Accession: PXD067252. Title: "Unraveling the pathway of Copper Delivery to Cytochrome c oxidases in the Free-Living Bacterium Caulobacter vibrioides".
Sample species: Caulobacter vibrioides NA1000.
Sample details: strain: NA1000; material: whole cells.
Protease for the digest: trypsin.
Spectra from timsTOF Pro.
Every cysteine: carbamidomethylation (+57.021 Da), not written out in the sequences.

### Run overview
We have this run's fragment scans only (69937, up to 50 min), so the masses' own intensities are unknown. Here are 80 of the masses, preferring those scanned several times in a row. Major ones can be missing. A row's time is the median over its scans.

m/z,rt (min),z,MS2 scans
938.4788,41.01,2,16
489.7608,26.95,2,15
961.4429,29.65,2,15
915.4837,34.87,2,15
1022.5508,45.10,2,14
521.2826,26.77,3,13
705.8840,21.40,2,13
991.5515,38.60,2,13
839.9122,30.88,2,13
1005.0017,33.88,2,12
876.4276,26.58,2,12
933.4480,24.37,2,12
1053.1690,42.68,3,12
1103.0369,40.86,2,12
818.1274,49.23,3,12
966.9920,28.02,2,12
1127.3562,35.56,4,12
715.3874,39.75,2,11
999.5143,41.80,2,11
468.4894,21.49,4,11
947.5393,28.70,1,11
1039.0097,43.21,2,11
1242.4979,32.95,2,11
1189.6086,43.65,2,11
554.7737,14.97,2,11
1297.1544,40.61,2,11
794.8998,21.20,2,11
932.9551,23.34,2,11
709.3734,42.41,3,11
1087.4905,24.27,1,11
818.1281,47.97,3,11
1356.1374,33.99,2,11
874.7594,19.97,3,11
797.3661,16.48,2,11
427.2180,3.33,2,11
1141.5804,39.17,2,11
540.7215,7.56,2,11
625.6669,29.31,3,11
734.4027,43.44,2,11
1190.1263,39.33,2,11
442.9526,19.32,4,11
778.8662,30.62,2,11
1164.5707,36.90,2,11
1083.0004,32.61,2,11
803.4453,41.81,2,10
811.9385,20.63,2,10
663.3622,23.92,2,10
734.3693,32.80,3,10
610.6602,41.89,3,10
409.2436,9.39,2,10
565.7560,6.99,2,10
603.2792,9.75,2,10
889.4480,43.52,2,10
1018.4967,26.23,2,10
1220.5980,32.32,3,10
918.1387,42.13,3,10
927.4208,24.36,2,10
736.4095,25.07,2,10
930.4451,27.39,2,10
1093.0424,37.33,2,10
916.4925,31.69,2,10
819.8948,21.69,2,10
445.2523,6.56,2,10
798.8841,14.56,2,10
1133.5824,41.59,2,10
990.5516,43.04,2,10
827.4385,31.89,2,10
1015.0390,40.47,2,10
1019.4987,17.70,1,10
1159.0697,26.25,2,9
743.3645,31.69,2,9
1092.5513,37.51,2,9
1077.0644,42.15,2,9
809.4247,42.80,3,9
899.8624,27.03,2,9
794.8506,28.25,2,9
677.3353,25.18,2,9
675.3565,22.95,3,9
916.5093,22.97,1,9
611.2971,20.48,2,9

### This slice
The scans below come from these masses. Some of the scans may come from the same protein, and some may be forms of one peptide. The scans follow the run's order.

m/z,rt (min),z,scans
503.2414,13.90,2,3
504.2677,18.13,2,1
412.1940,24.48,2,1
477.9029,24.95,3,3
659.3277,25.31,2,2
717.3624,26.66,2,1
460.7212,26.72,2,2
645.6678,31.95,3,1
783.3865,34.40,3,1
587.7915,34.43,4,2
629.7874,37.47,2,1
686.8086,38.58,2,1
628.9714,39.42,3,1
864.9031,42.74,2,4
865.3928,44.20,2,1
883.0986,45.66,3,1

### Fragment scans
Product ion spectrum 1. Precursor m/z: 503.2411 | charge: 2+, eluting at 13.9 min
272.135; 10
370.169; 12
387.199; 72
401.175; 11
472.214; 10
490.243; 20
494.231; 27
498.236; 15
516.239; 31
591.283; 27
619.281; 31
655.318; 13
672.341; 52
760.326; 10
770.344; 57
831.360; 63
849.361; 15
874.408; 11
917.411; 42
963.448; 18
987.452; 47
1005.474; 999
Suggested sequence: AFDREPDR, very high, 99%
Source protein: TonB-dependent outer membrane receptor ChvT (chvT, A0A0H3CCA6)
Fragment annotation:
  272.135 y2-H2O
  370.169 y3-NH3
  387.199 y3
  401.175 int DRE
  490.243 b4
  494.231 prec-H2O(2+)
  516.239 y4
  591.283 a5
  619.281 b5
  655.318 y5-NH3
  672.341 y5
  770.344 y6-NH3
  831.360 b7
  917.411 y7-NH3
  1005.474 prec

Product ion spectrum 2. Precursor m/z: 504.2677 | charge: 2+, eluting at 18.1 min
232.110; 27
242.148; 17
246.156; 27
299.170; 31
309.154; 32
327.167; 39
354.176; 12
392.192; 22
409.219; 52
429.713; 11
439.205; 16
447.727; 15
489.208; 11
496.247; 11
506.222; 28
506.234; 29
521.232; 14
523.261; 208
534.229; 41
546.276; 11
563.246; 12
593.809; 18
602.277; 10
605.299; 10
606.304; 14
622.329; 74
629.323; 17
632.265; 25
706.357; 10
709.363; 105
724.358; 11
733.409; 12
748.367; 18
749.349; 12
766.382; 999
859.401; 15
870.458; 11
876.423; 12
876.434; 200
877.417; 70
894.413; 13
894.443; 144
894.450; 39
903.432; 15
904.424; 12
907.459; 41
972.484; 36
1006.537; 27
Suggested sequence: IQGSVNYAR, very high, 99%
Source protein: TonB-dependent outer membrane receptor ChvT (chvT, A0A0H3CCA6)
Fragment annotation:
  242.148 b2
  246.156 y2
  299.170 b3
  392.192 y3-NH3
  409.219 y3
  447.727 y8(2+)
  506.234 y4-NH3
  523.261 y4
  605.299 y5-NH3
  622.329 y5
  709.363 y6
  748.367 y7-H2O
  749.349 y7-NH3
  766.382 y7
  876.434 y8-H2O
  877.417 y8-NH3
  894.443 y8

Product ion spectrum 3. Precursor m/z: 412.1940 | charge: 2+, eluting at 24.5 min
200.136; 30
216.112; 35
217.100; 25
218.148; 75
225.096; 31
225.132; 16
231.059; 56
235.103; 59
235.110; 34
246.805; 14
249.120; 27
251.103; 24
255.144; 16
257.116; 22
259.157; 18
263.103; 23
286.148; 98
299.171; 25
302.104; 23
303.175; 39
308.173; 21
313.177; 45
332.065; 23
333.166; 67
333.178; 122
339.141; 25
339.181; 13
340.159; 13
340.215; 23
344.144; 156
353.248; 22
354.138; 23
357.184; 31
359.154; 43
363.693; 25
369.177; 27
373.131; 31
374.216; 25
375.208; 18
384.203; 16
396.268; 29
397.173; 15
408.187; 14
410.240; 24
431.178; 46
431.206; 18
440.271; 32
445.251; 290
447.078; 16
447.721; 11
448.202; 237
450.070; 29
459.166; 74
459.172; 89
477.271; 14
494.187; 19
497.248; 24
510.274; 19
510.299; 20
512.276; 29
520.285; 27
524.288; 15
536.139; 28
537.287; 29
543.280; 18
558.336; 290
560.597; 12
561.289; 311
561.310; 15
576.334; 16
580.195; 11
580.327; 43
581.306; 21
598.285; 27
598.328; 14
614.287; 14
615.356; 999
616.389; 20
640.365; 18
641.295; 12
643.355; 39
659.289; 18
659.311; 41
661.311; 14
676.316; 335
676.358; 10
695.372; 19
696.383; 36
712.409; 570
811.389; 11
Suggested sequence: FDIDDAK, very high, 99%
Source protein: TonB-dependent outer membrane receptor ChvT (chvT, A0A0H3CCA6)
Fragment annotation:
  218.148 y2
  235.110 a2
  263.103 b2
  333.178 y3
  344.144 int DID
  431.178 y4-NH3
  448.202 y4
  459.172 int DIDD
  543.280 y5-H2O
  561.289 y5
  659.289 y6-NH3
  676.316 y6

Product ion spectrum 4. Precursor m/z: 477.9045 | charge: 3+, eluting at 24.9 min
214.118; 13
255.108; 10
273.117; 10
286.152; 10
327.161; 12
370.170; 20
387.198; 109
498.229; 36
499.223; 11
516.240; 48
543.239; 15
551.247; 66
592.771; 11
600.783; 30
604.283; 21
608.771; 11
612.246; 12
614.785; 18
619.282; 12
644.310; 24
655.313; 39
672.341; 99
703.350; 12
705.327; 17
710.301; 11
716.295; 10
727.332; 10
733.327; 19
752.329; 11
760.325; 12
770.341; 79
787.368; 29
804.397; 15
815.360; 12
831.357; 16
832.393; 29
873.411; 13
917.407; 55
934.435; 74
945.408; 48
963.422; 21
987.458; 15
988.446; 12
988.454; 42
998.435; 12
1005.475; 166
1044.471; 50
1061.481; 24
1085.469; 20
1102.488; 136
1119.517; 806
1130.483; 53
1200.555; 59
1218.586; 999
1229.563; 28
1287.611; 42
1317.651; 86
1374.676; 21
Against scan 1, the neutral mass is about 426.22 Da heavier. Recurring here: scan 1's y3, y4 and y5.
Suggested sequence: GGVVNAFDREPDR, very high, 99%
Source protein: TonB-dependent outer membrane receptor ChvT (chvT, A0A0H3CCA6)
Fragment annotation:
  214.118 b3
  273.117 y2-NH3
  286.152 int RE
  370.170 y3-NH3
  387.198 y3
  498.229 y4-H2O
  516.240 y4
  655.313 y5-NH3
  672.341 y5
  770.341 y6-NH3
  787.368 y6
  917.407 y7-NH3
  934.435 y7
  987.458 y8-H2O
  988.446 y8-NH3
  1005.475 y8
  1102.488 y9-NH3
  1119.517 y9
  1218.586 y10
  1317.651 y11
  1374.676 y12

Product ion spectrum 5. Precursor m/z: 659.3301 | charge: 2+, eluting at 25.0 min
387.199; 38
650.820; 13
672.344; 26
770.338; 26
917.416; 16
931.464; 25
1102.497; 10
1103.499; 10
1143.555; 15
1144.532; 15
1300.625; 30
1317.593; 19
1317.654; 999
Against scan 1, this peptide measures about 312.18 Da heavier. Recurring here: scan 1's y3 and y5. Moved by the same mass: scan 1's b5 to 931.464 (b8 here), b7 to 1143.555 (b10 here).
Suggested sequence: VVNAFDREPDR, high, 90%
Source protein: TonB-dependent outer membrane receptor ChvT (chvT, A0A0H3CCA6)
Fragment annotation:
  387.199 y3
  650.820 prec-NH3(2+)
  672.344 y5
  770.338 y6-NH3
  917.416 y7-NH3
  931.464 b8
  1102.497 y9-NH3
  1103.499 y9-NH3 isotope
  1143.555 b10
  1317.654 prec

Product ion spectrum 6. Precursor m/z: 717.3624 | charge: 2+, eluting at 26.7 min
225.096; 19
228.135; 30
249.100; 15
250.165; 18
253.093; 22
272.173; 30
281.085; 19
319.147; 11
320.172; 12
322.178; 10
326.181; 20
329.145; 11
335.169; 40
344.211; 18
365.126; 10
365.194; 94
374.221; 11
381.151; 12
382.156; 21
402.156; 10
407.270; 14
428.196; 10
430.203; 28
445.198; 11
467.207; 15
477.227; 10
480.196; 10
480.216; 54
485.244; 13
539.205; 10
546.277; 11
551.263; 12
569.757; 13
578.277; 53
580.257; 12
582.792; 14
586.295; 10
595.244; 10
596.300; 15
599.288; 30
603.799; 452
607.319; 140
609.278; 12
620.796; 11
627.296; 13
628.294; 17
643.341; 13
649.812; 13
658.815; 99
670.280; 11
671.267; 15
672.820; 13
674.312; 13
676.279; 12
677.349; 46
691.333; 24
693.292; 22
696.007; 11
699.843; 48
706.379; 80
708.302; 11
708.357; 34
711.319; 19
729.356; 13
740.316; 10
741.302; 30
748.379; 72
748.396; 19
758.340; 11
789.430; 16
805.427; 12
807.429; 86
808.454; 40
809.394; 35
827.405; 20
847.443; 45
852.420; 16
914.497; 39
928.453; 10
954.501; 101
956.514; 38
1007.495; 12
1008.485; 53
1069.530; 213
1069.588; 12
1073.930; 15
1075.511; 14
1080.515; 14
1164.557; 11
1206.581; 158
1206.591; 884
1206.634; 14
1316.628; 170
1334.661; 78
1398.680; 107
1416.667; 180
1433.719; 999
Suggested sequence: VQHDFTVTYAPR, very high, 99%
Source protein: TonB-dependent outer membrane receptor ChvT (chvT, A0A0H3CCA6)
Fragment annotation:
  225.096 int HD-CO
  228.135 b2
  253.093 int HD
  272.173 y2
  326.181 y3-NH3
  365.194 b3
  381.151 int QHD
  480.216 b4
  603.799 y10(2+)
  607.319 y5
  609.278 b5-H2O
  627.296 b5
  658.815 y11-H2O(2+)
  706.379 y6
  708.357 prec-H2O(2+)
  711.319 b6-NH3
  789.430 y7-H2O
  807.429 y7
  809.394 b7-H2O
  827.405 b7
  928.453 b8
  954.501 y8
  1069.530 y9
  1206.591 y10
  1316.628 y11-H2O
  1334.661 y11
  1433.719 prec

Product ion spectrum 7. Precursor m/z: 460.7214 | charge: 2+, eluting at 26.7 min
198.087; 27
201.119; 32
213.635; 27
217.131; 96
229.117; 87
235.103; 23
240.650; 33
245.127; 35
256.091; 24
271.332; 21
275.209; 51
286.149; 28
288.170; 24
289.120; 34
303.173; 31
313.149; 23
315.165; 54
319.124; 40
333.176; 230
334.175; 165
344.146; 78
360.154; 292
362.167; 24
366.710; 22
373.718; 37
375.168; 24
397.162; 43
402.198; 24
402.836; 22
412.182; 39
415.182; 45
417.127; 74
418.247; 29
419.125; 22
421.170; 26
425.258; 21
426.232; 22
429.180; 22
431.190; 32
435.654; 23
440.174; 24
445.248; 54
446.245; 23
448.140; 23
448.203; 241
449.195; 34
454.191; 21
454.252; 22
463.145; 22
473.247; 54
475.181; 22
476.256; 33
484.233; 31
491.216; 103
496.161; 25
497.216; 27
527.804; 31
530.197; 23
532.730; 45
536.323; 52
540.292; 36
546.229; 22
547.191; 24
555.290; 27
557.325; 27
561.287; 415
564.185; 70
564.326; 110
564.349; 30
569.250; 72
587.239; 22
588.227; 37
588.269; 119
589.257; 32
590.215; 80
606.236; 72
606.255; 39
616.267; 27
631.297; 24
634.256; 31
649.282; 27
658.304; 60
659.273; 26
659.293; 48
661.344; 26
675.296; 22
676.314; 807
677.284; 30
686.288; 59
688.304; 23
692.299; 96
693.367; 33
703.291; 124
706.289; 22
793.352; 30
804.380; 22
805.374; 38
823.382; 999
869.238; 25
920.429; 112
Compared with scan 3, this peptide measures about 97.05 Da heavier. Recurring here: that scan's y3, y4, y5 and y6. Shifted by that mass: scan 3's b2 to 360.154 (b3 here).
Suggested sequence: PFDIDDAK, very high, 99%
Source protein: TonB-dependent outer membrane receptor ChvT (chvT, A0A0H3CCA6)
Fragment annotation:
  217.131 a2
  229.117 int DI
  245.127 b2
  315.165 y3-H2O
  333.176 y3
  344.146 int DID
  360.154 b3
  415.182 int IDDA
  448.203 y4
  491.216 int FDID
  561.287 y5
  588.269 b5
  658.304 y6-H2O
  659.293 y6-NH3
  675.296 a6
  676.314 y6
  703.291 b6
  805.374 y7-H2O
  823.382 y7
  920.429 prec

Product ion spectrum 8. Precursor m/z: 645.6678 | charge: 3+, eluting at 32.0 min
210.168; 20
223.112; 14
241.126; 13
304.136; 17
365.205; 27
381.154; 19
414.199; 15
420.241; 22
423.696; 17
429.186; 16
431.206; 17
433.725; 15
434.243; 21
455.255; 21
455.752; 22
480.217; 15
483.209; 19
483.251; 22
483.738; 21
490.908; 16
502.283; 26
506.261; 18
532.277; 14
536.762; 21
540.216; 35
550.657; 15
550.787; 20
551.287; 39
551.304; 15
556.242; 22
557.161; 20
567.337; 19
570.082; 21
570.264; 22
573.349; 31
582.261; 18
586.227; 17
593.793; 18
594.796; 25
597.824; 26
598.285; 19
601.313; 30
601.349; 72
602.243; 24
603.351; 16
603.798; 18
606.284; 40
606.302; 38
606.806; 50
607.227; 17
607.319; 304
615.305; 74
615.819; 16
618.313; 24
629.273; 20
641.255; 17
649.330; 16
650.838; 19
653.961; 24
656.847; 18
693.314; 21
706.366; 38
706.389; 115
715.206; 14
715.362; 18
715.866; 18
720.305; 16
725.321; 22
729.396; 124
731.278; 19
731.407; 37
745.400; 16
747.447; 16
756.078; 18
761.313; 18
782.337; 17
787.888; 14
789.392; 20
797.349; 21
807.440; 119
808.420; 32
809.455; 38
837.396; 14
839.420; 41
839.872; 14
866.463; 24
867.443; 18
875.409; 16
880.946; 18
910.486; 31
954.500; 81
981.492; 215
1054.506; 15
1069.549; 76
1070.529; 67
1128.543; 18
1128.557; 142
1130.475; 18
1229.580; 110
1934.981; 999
Relative to scan 6, the neutral mass is about 501.27 Da heavier. Shared peaks include that scan's y5, y6, y7, y8 and y10(2+). Moved by the same mass: that scan's b2 to 729.396 (b6 here), b3 to 866.463 (b7 here), b4 to 981.492 (b8 here), b5 to 1128.557 (b9 here).
Suggested sequence: TRPFVQHDFTVTYAPR, very high, 99%
Source protein: TonB-dependent outer membrane receptor ChvT (chvT, A0A0H3CCA6)
Fragment annotation:
  241.126 b2-NH3
  365.205 b6(2+)
  381.154 int QHD
  480.217 int VQHD
  502.283 b4
  573.349 a5
  594.796 y10-H2O(2+)
  601.349 b5
  603.798 y10(2+)
  606.302 b10-H2O(2+)
  606.806 b10-H2O(2+) isotope
  607.319 y5
  615.305 b10(2+)
  706.366 b12-H2O(2+)
  706.389 y6
  715.362 b12(2+)
  715.866 b12(2+) isotope
  729.396 b6
  787.888 b13-H2O(2+)
  807.440 y7
  839.420 y14(2+)
  866.463 b7
  880.946 b15(2+)
  954.500 y8
  981.492 b8
  1128.557 b9
  1934.981 prec

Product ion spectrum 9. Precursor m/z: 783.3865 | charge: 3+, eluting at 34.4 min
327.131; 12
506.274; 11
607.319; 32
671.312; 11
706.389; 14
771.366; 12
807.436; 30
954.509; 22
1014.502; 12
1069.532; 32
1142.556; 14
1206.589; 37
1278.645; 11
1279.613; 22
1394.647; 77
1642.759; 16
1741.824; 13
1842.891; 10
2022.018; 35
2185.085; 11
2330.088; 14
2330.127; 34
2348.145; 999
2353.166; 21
Against scan 8, this peptide measures about 413.16 Da heavier. Recurring here: scan 8's y5, y6, y7 and y8. Shifted by that mass: scan 8's b5 to 1014.502 (b8 here), b6 to 1142.556 (b9 here), b7 to 1279.613 (b10 here), b8 to 1394.647 (b11 here).
Suggested sequence: YYSTRPFVQHDFTVTYAPR, very high, 99%
Source protein: TonB-dependent outer membrane receptor ChvT (chvT, A0A0H3CCA6)
Fragment annotation:
  327.131 b2
  506.274 y4
  607.319 y5
  671.312 b5
  706.389 y6
  771.366 b12(2+)
  807.436 y7
  954.509 y8
  1014.502 b8
  1069.532 y9
  1142.556 b9
  1206.589 y10
  1279.613 b10
  1394.647 b11
  1642.759 b13
  1741.824 b14
  1842.891 b15
  2022.018 y17
  2185.085 y18
  2348.145 prec

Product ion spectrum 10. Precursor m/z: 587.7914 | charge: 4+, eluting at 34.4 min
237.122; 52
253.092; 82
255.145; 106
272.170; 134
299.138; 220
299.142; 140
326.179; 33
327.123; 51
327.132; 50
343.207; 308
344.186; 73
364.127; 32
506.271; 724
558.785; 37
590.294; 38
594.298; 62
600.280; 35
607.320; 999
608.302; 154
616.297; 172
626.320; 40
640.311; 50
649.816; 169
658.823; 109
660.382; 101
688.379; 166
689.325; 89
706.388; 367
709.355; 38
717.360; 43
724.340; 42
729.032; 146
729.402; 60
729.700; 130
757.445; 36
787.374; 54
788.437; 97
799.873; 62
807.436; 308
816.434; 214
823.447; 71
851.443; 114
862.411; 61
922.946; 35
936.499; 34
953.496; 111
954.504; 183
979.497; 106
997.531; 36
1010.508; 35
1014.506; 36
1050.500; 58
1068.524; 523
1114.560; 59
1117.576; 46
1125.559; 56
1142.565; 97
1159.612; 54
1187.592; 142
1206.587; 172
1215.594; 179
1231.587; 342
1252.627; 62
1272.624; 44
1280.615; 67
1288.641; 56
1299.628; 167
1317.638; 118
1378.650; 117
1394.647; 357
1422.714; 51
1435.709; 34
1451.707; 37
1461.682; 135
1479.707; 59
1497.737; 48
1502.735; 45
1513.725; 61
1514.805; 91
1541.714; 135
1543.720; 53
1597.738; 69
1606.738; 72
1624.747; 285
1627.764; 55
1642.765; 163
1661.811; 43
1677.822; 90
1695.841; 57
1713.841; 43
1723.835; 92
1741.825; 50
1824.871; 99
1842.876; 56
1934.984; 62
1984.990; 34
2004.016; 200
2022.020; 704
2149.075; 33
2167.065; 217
The same neutral mass as scan 9, in a different charge state and at about the same time. Recurring here: scan 9's b15, y4, y5, y6, y7, y8, y10 and y17.
Suggested sequence: YYSTRPFVQHDFTVTYAPR, very high, 99%
Source protein: TonB-dependent outer membrane receptor ChvT (chvT, A0A0H3CCA6)
Fragment annotation:
  253.092 int HD
  255.145 y2-NH3
  272.170 y2
  299.138 a2
  326.179 y3-NH3
  327.132 b2
  343.207 y3
  506.271 y4
  590.294 y5-NH3
  607.320 y5
  640.311 b10(2+)
  658.823 y11-H2O(2+)
  688.379 y6-H2O
  706.388 y6
  717.360 y12(2+)
  724.340 int PFVQHD
  729.032 y18(3+)
  807.436 y7
  862.411 b14-H2O(2+)
  936.499 y8-H2O
  954.504 y8
  1014.506 b8
  1114.560 a9
  1142.565 b9
  1206.587 y10
  1394.647 b11
  1513.725 a12
  1541.714 b12
  1624.747 b13-H2O
  1642.765 b13
  1677.822 y14
  1713.841 a14
  1723.835 b14-H2O
  1741.825 b14
  1824.871 b15-H2O
  1842.876 b15
  1934.984 y16
  2004.016 y17-H2O
  2022.020 y17
  2167.065 y18-H2O

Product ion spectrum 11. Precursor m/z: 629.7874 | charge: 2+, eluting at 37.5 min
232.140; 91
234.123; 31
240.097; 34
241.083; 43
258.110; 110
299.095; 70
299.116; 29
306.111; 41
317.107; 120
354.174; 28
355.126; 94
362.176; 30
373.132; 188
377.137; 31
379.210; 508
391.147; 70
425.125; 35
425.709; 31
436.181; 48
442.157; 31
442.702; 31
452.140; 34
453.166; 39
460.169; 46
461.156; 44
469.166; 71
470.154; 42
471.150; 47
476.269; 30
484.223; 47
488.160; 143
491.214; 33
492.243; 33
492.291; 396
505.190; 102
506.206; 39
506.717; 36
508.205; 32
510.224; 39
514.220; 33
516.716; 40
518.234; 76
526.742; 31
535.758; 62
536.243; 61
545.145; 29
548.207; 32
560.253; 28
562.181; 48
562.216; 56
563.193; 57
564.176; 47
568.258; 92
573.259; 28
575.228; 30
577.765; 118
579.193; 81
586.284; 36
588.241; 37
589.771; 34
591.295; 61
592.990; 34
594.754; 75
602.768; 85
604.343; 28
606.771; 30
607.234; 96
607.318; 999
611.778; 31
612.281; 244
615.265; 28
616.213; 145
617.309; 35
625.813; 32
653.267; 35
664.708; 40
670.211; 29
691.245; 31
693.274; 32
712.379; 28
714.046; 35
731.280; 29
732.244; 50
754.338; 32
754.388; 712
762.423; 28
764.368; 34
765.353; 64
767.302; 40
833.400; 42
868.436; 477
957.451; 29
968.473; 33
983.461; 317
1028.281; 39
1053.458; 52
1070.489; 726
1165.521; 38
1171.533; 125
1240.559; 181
Suggested sequence: STSDNFDLFGR, very high, 99%
Source protein: TonB-dependent outer membrane receptor ChvT (chvT, A0A0H3CCA6)
Fragment annotation:
  232.140 y2
  258.110 b3-H2O
  317.107 int SDN
  362.176 y3-NH3
  373.132 b4-H2O
  379.210 y3
  391.147 b4
  425.709 y7-H2O(2+)
  488.160 b5-NH3
  492.291 y4
  505.190 b5
  526.742 y9-H2O(2+)
  535.758 y9(2+)
  577.765 y10-NH3(2+)
  586.284 y10(2+)
  607.318 y5
  754.388 y6
  868.436 y7
  983.461 y8
  1053.458 y9-NH3
  1070.489 y9
  1171.533 y10

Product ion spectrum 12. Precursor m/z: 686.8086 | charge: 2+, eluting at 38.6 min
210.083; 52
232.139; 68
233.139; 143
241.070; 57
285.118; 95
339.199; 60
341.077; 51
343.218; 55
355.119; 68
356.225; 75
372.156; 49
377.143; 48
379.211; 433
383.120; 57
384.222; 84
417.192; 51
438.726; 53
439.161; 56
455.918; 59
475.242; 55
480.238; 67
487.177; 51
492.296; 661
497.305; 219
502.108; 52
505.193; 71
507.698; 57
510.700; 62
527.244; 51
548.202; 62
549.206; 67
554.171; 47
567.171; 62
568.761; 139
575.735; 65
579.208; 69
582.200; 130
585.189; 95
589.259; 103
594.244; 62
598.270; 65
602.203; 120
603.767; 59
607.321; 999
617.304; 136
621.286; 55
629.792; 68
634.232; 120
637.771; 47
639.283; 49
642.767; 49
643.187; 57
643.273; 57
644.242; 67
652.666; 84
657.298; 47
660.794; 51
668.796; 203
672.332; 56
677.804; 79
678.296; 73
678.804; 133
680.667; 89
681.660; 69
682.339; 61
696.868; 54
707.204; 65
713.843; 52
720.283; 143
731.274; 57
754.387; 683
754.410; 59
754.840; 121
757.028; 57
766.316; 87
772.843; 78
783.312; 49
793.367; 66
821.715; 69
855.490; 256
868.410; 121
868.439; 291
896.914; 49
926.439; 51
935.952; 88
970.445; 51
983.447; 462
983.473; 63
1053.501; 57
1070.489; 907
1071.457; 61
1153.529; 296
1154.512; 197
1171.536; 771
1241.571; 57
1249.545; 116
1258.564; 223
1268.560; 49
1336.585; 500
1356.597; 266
Compared with scan 11, this peptide measures about 114.04 Da heavier. The peaks in common include that scan's y3, y4, y5, y6, y7, y8, y9 and y10. Shifted by that mass: scan 11's b4 to 505.193 (b5 here).
Suggested sequence: NSTSDNFDLFGR, very high, 99%
Source protein: TonB-dependent outer membrane receptor ChvT (chvT, A0A0H3CCA6)
Fragment annotation:
  232.139 y2
  285.118 b3-H2O
  372.156 b4-H2O
  377.143 int DNF
  379.211 y3
  487.177 b5-H2O
  492.296 y4
  505.193 b5
  527.244 y9-NH3(2+)
  602.203 b6-NH3
  607.321 y5
  621.286 y11-NH3(2+)
  629.792 y11(2+)
  677.804 prec-H2O(2+)
  678.296 prec-NH3(2+)
  754.387 y6
  868.439 y7
  983.447 y8
  1070.489 y9
  1153.529 y10-H2O
  1154.512 y10-NH3
  1171.536 y10
  1258.564 y11

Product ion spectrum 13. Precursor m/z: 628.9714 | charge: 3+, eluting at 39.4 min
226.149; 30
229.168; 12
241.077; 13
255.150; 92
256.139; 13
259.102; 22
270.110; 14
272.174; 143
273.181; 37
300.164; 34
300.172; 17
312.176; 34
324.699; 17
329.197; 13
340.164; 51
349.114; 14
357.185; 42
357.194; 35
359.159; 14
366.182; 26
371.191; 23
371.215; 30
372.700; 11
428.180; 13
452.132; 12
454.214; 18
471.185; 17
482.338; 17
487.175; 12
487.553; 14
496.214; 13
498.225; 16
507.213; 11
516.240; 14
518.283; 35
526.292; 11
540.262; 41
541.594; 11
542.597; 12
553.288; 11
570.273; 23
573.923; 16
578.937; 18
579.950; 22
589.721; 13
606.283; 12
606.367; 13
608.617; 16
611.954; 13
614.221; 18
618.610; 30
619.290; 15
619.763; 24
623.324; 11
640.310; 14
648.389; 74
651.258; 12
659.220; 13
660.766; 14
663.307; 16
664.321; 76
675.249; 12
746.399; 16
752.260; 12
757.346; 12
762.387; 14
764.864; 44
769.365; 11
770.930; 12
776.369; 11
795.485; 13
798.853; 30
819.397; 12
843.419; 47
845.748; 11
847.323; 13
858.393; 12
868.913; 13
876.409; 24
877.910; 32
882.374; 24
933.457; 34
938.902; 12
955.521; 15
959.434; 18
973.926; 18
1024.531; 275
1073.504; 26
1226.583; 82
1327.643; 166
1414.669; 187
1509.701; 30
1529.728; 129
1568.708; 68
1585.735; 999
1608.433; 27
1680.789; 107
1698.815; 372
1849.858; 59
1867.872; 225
Suggested sequence: WLGNSTSDNFDLFGRR, very high, 99%
Source protein: TonB-dependent outer membrane receptor ChvT (chvT, A0A0H3CCA6)
Fragment annotation:
  259.102 int GNS
  272.174 a2
  300.172 b2
  324.699 y5(2+)
  329.197 a3
  357.194 b3
  371.215 y3-NH3
  454.214 b4-NH3
  518.283 y4-NH3
  540.262 b5-H2O
  570.273 y9(2+)
  648.389 y5
  664.321 y11(2+)
  746.399 y6-NH3
  764.864 y13(2+)
  1024.531 y8
  1226.583 y10
  1327.643 y11
  1414.669 y12
  1568.708 y14-NH3
  1585.735 y14
  1680.789 y15-H2O
  1698.815 y15

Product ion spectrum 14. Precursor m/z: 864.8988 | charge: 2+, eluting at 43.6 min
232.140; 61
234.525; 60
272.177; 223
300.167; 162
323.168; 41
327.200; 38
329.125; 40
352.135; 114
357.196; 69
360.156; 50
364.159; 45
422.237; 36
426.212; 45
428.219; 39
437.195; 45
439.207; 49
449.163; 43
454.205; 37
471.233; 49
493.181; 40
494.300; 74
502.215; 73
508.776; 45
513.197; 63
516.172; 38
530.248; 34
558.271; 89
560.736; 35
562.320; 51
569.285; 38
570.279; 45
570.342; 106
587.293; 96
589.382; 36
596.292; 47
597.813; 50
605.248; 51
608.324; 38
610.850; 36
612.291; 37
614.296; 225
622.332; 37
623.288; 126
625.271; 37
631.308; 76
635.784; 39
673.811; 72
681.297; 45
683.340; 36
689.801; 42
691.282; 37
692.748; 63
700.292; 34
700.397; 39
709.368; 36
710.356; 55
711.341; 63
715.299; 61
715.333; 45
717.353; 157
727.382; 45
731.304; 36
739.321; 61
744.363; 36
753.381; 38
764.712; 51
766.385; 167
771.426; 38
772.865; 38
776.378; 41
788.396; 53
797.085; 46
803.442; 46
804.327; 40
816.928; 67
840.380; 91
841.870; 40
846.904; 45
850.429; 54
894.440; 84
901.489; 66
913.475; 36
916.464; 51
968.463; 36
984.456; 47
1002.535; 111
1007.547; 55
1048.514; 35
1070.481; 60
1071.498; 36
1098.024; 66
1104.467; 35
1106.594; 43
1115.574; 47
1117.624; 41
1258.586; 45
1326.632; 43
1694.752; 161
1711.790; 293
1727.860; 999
Compared with scan 13, this peptide measures about 156.11 Da lighter. The peaks in common include scan 13's b2 and b3. Moved by the same mass: scan 13's y10 to 1070.481 (y9 here), y12 to 1258.586 (y11 here).
Suggested sequence: WLGNSTSDNFDLFGR, high, 90%
Source protein: TonB-dependent outer membrane receptor ChvT (chvT, A0A0H3CCA6)
Fragment annotation:
  232.140 y2
  272.177 a2
  300.167 b2
  357.196 b3
  426.212 y7-NH3(2+)
  454.205 b4-NH3
  471.233 b4
  558.271 b5
  715.333 y13(2+)
  850.429 y7-H2O
  1070.481 y9
  1104.467 b10-H2O
  1258.586 y11
Further peaks fit a co-eluting peptide: EIANWITLAGAEADVR (2+, m/z 864.95): b5 614.296, y7 717.353, b6 727.382, y8 788.396

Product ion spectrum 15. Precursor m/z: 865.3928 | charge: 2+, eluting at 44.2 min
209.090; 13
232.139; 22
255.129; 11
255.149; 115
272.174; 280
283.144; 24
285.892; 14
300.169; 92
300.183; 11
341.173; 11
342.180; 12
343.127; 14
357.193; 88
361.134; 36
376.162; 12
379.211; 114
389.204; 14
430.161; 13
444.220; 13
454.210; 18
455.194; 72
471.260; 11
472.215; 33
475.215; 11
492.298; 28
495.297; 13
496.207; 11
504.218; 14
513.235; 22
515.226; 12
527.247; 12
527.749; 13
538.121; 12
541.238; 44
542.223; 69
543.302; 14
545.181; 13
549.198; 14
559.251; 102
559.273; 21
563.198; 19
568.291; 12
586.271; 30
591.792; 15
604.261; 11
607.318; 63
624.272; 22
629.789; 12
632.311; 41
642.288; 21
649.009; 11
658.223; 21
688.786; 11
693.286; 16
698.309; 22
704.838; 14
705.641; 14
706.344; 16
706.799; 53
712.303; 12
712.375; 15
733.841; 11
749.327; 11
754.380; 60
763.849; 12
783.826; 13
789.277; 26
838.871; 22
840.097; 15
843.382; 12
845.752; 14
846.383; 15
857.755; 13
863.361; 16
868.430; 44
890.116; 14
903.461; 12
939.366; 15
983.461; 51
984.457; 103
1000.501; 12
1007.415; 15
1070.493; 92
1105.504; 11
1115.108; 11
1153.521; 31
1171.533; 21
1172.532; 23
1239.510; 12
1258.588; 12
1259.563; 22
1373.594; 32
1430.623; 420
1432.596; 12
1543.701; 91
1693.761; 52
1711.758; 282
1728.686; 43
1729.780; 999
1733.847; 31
Compared with scan 14, this peptide measures about 0.99 Da heavier. Recurring here: that scan's b2, b3, y2, y9 and y11. Shifted by that mass: that scan's b4 to 472.215, b5 to 559.251.
Suggested sequence: WLGN[Deamidated]STSDNFDLFGR, very high, 99%
Source protein: TonB-dependent outer membrane receptor ChvT (chvT, A0A0H3CCA6)
Fragment annotation:
  232.139 y2
  272.174 a2
  300.169 b2
  357.193 b3
  361.134 int GN[Deamidated]ST
  379.211 y3
  454.210 b4-H2O
  455.194 b4-NH3
  472.215 b4
  492.298 y4
  541.238 b5-H2O
  542.223 b5-NH3
  559.251 b5
  586.271 y10(2+)
  607.318 y5
  629.789 y11(2+)
  642.288 b6-H2O
  706.799 y13-H2O(2+)
  754.380 y6
  763.849 y14-NH3(2+)
  868.430 y7
  983.461 y8
  1070.493 y9
  1153.521 y10-H2O
  1171.533 y10
  1172.532 y10 isotope
  1258.588 y11
  1373.594 y12
  1430.623 y13
  1543.701 y14
  1729.780 prec

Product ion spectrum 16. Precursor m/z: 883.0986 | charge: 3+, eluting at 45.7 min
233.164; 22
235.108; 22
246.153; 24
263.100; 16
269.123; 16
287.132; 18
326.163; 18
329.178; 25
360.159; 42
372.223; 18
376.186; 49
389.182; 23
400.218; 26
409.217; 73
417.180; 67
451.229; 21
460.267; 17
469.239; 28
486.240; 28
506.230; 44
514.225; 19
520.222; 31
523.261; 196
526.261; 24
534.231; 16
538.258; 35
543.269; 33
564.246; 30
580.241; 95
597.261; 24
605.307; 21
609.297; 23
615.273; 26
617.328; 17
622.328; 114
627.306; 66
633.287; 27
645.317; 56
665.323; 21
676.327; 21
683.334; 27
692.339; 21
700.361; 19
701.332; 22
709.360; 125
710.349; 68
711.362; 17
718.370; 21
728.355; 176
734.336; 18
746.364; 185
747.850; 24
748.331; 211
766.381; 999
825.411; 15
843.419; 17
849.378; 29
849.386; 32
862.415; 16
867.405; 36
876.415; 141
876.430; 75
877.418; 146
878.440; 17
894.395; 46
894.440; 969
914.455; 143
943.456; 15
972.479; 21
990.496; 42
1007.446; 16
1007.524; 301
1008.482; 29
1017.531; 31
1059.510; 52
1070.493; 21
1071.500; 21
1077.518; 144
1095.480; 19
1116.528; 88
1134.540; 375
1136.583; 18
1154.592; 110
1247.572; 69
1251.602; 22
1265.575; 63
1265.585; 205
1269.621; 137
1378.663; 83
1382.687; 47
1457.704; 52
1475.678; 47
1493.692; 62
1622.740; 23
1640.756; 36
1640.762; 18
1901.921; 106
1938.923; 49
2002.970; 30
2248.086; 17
Against scan 2, this peptide measures about 1639.75 Da heavier. Recurring here: that scan's y2, y3, y4, y5, y6, y7 and y8. Shifted by that mass: that scan's b3 to 1938.923 (b20 here).
Suggested sequence: IGGTASGTTPAYGMIDFIQGSVNYAR, very high, 99%
Source protein: TonB-dependent outer membrane receptor ChvT (chvT, A0A0H3CCA6)
Fragment annotation:
  235.108 int AY
  246.153 y2
  263.100 int DF
  287.132 int GGTA
  329.178 b4
  360.159 int MID
  372.223 a5
  376.186 int IDF
  389.182 int PAYG
  400.218 b5
  409.217 y3
  417.180 int GMID
  469.239 b6-H2O
  506.230 y4-NH3
  520.222 int PAYGM
  523.261 y4
  526.261 b7-H2O
  605.307 y5-NH3
  617.328 a8
  622.328 y5
  627.306 b8-H2O
  645.317 b8
  683.334 y12-NH3(2+)
  692.339 y6-NH3
  709.360 y6
  718.370 a9
  728.355 b9-H2O
  746.364 b9
  766.381 y7
  825.411 b10-H2O
  843.419 b10
  876.430 y8-H2O
  877.418 prec-NH3(3+)
  894.440 y8
  914.455 b11
  990.496 y9-NH3
  1007.524 y9
  1059.510 b12-H2O
  1077.518 b12
  1116.528 b13-H2O
  1134.540 b13
  1136.583 y10-H2O
  1154.592 y10
  1247.572 b14-H2O
  1251.602 y11-H2O
  1265.585 b14
  1269.621 y11
  1378.663 b15
  1475.678 b16-H2O
  1493.692 b16
  1622.740 b17-H2O
  1640.762 b17
  1901.921 y17
  1938.923 b20
  2002.970 y18

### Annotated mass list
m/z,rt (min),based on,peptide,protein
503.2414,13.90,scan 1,AFDREPDR,chvT
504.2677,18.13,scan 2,IQGSVNYAR,chvT
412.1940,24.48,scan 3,FDIDDAK,chvT
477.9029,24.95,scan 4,GGVVNAFDREPDR,chvT
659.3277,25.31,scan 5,VVNAFDREPDR,chvT
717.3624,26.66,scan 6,VQHDFTVTYAPR,chvT
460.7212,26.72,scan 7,PFDIDDAK,chvT
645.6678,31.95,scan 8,TRPFVQHDFTVTYAPR,chvT
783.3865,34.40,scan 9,YYSTRPFVQHDFTVTYAPR,chvT
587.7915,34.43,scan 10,YYSTRPFVQHDFTVTYAPR,chvT
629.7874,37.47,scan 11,STSDNFDLFGR,chvT
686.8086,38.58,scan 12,NSTSDNFDLFGR,chvT
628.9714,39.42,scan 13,WLGNSTSDNFDLFGRR,chvT
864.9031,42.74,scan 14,WLGNSTSDNFDLFGR,chvT
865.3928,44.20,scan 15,WLGN[Deamidated]STSDNFDLFGR,chvT
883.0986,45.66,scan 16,IGGTASGTTPAYGMIDFIQGSVNYAR,chvT

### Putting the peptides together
- Scans 1, 2, 3, 4, 5, 6, 7, 8, 9, 10, 11, 12, 13, 14, 15 and 16: 14 peptides of TonB-dependent outer membrane receptor ChvT (chvT, A0A0H3CCA6). These scans cover residues 892-917, 1014-1021, 1031-1049 and 1056-1084 of its 1093 residues.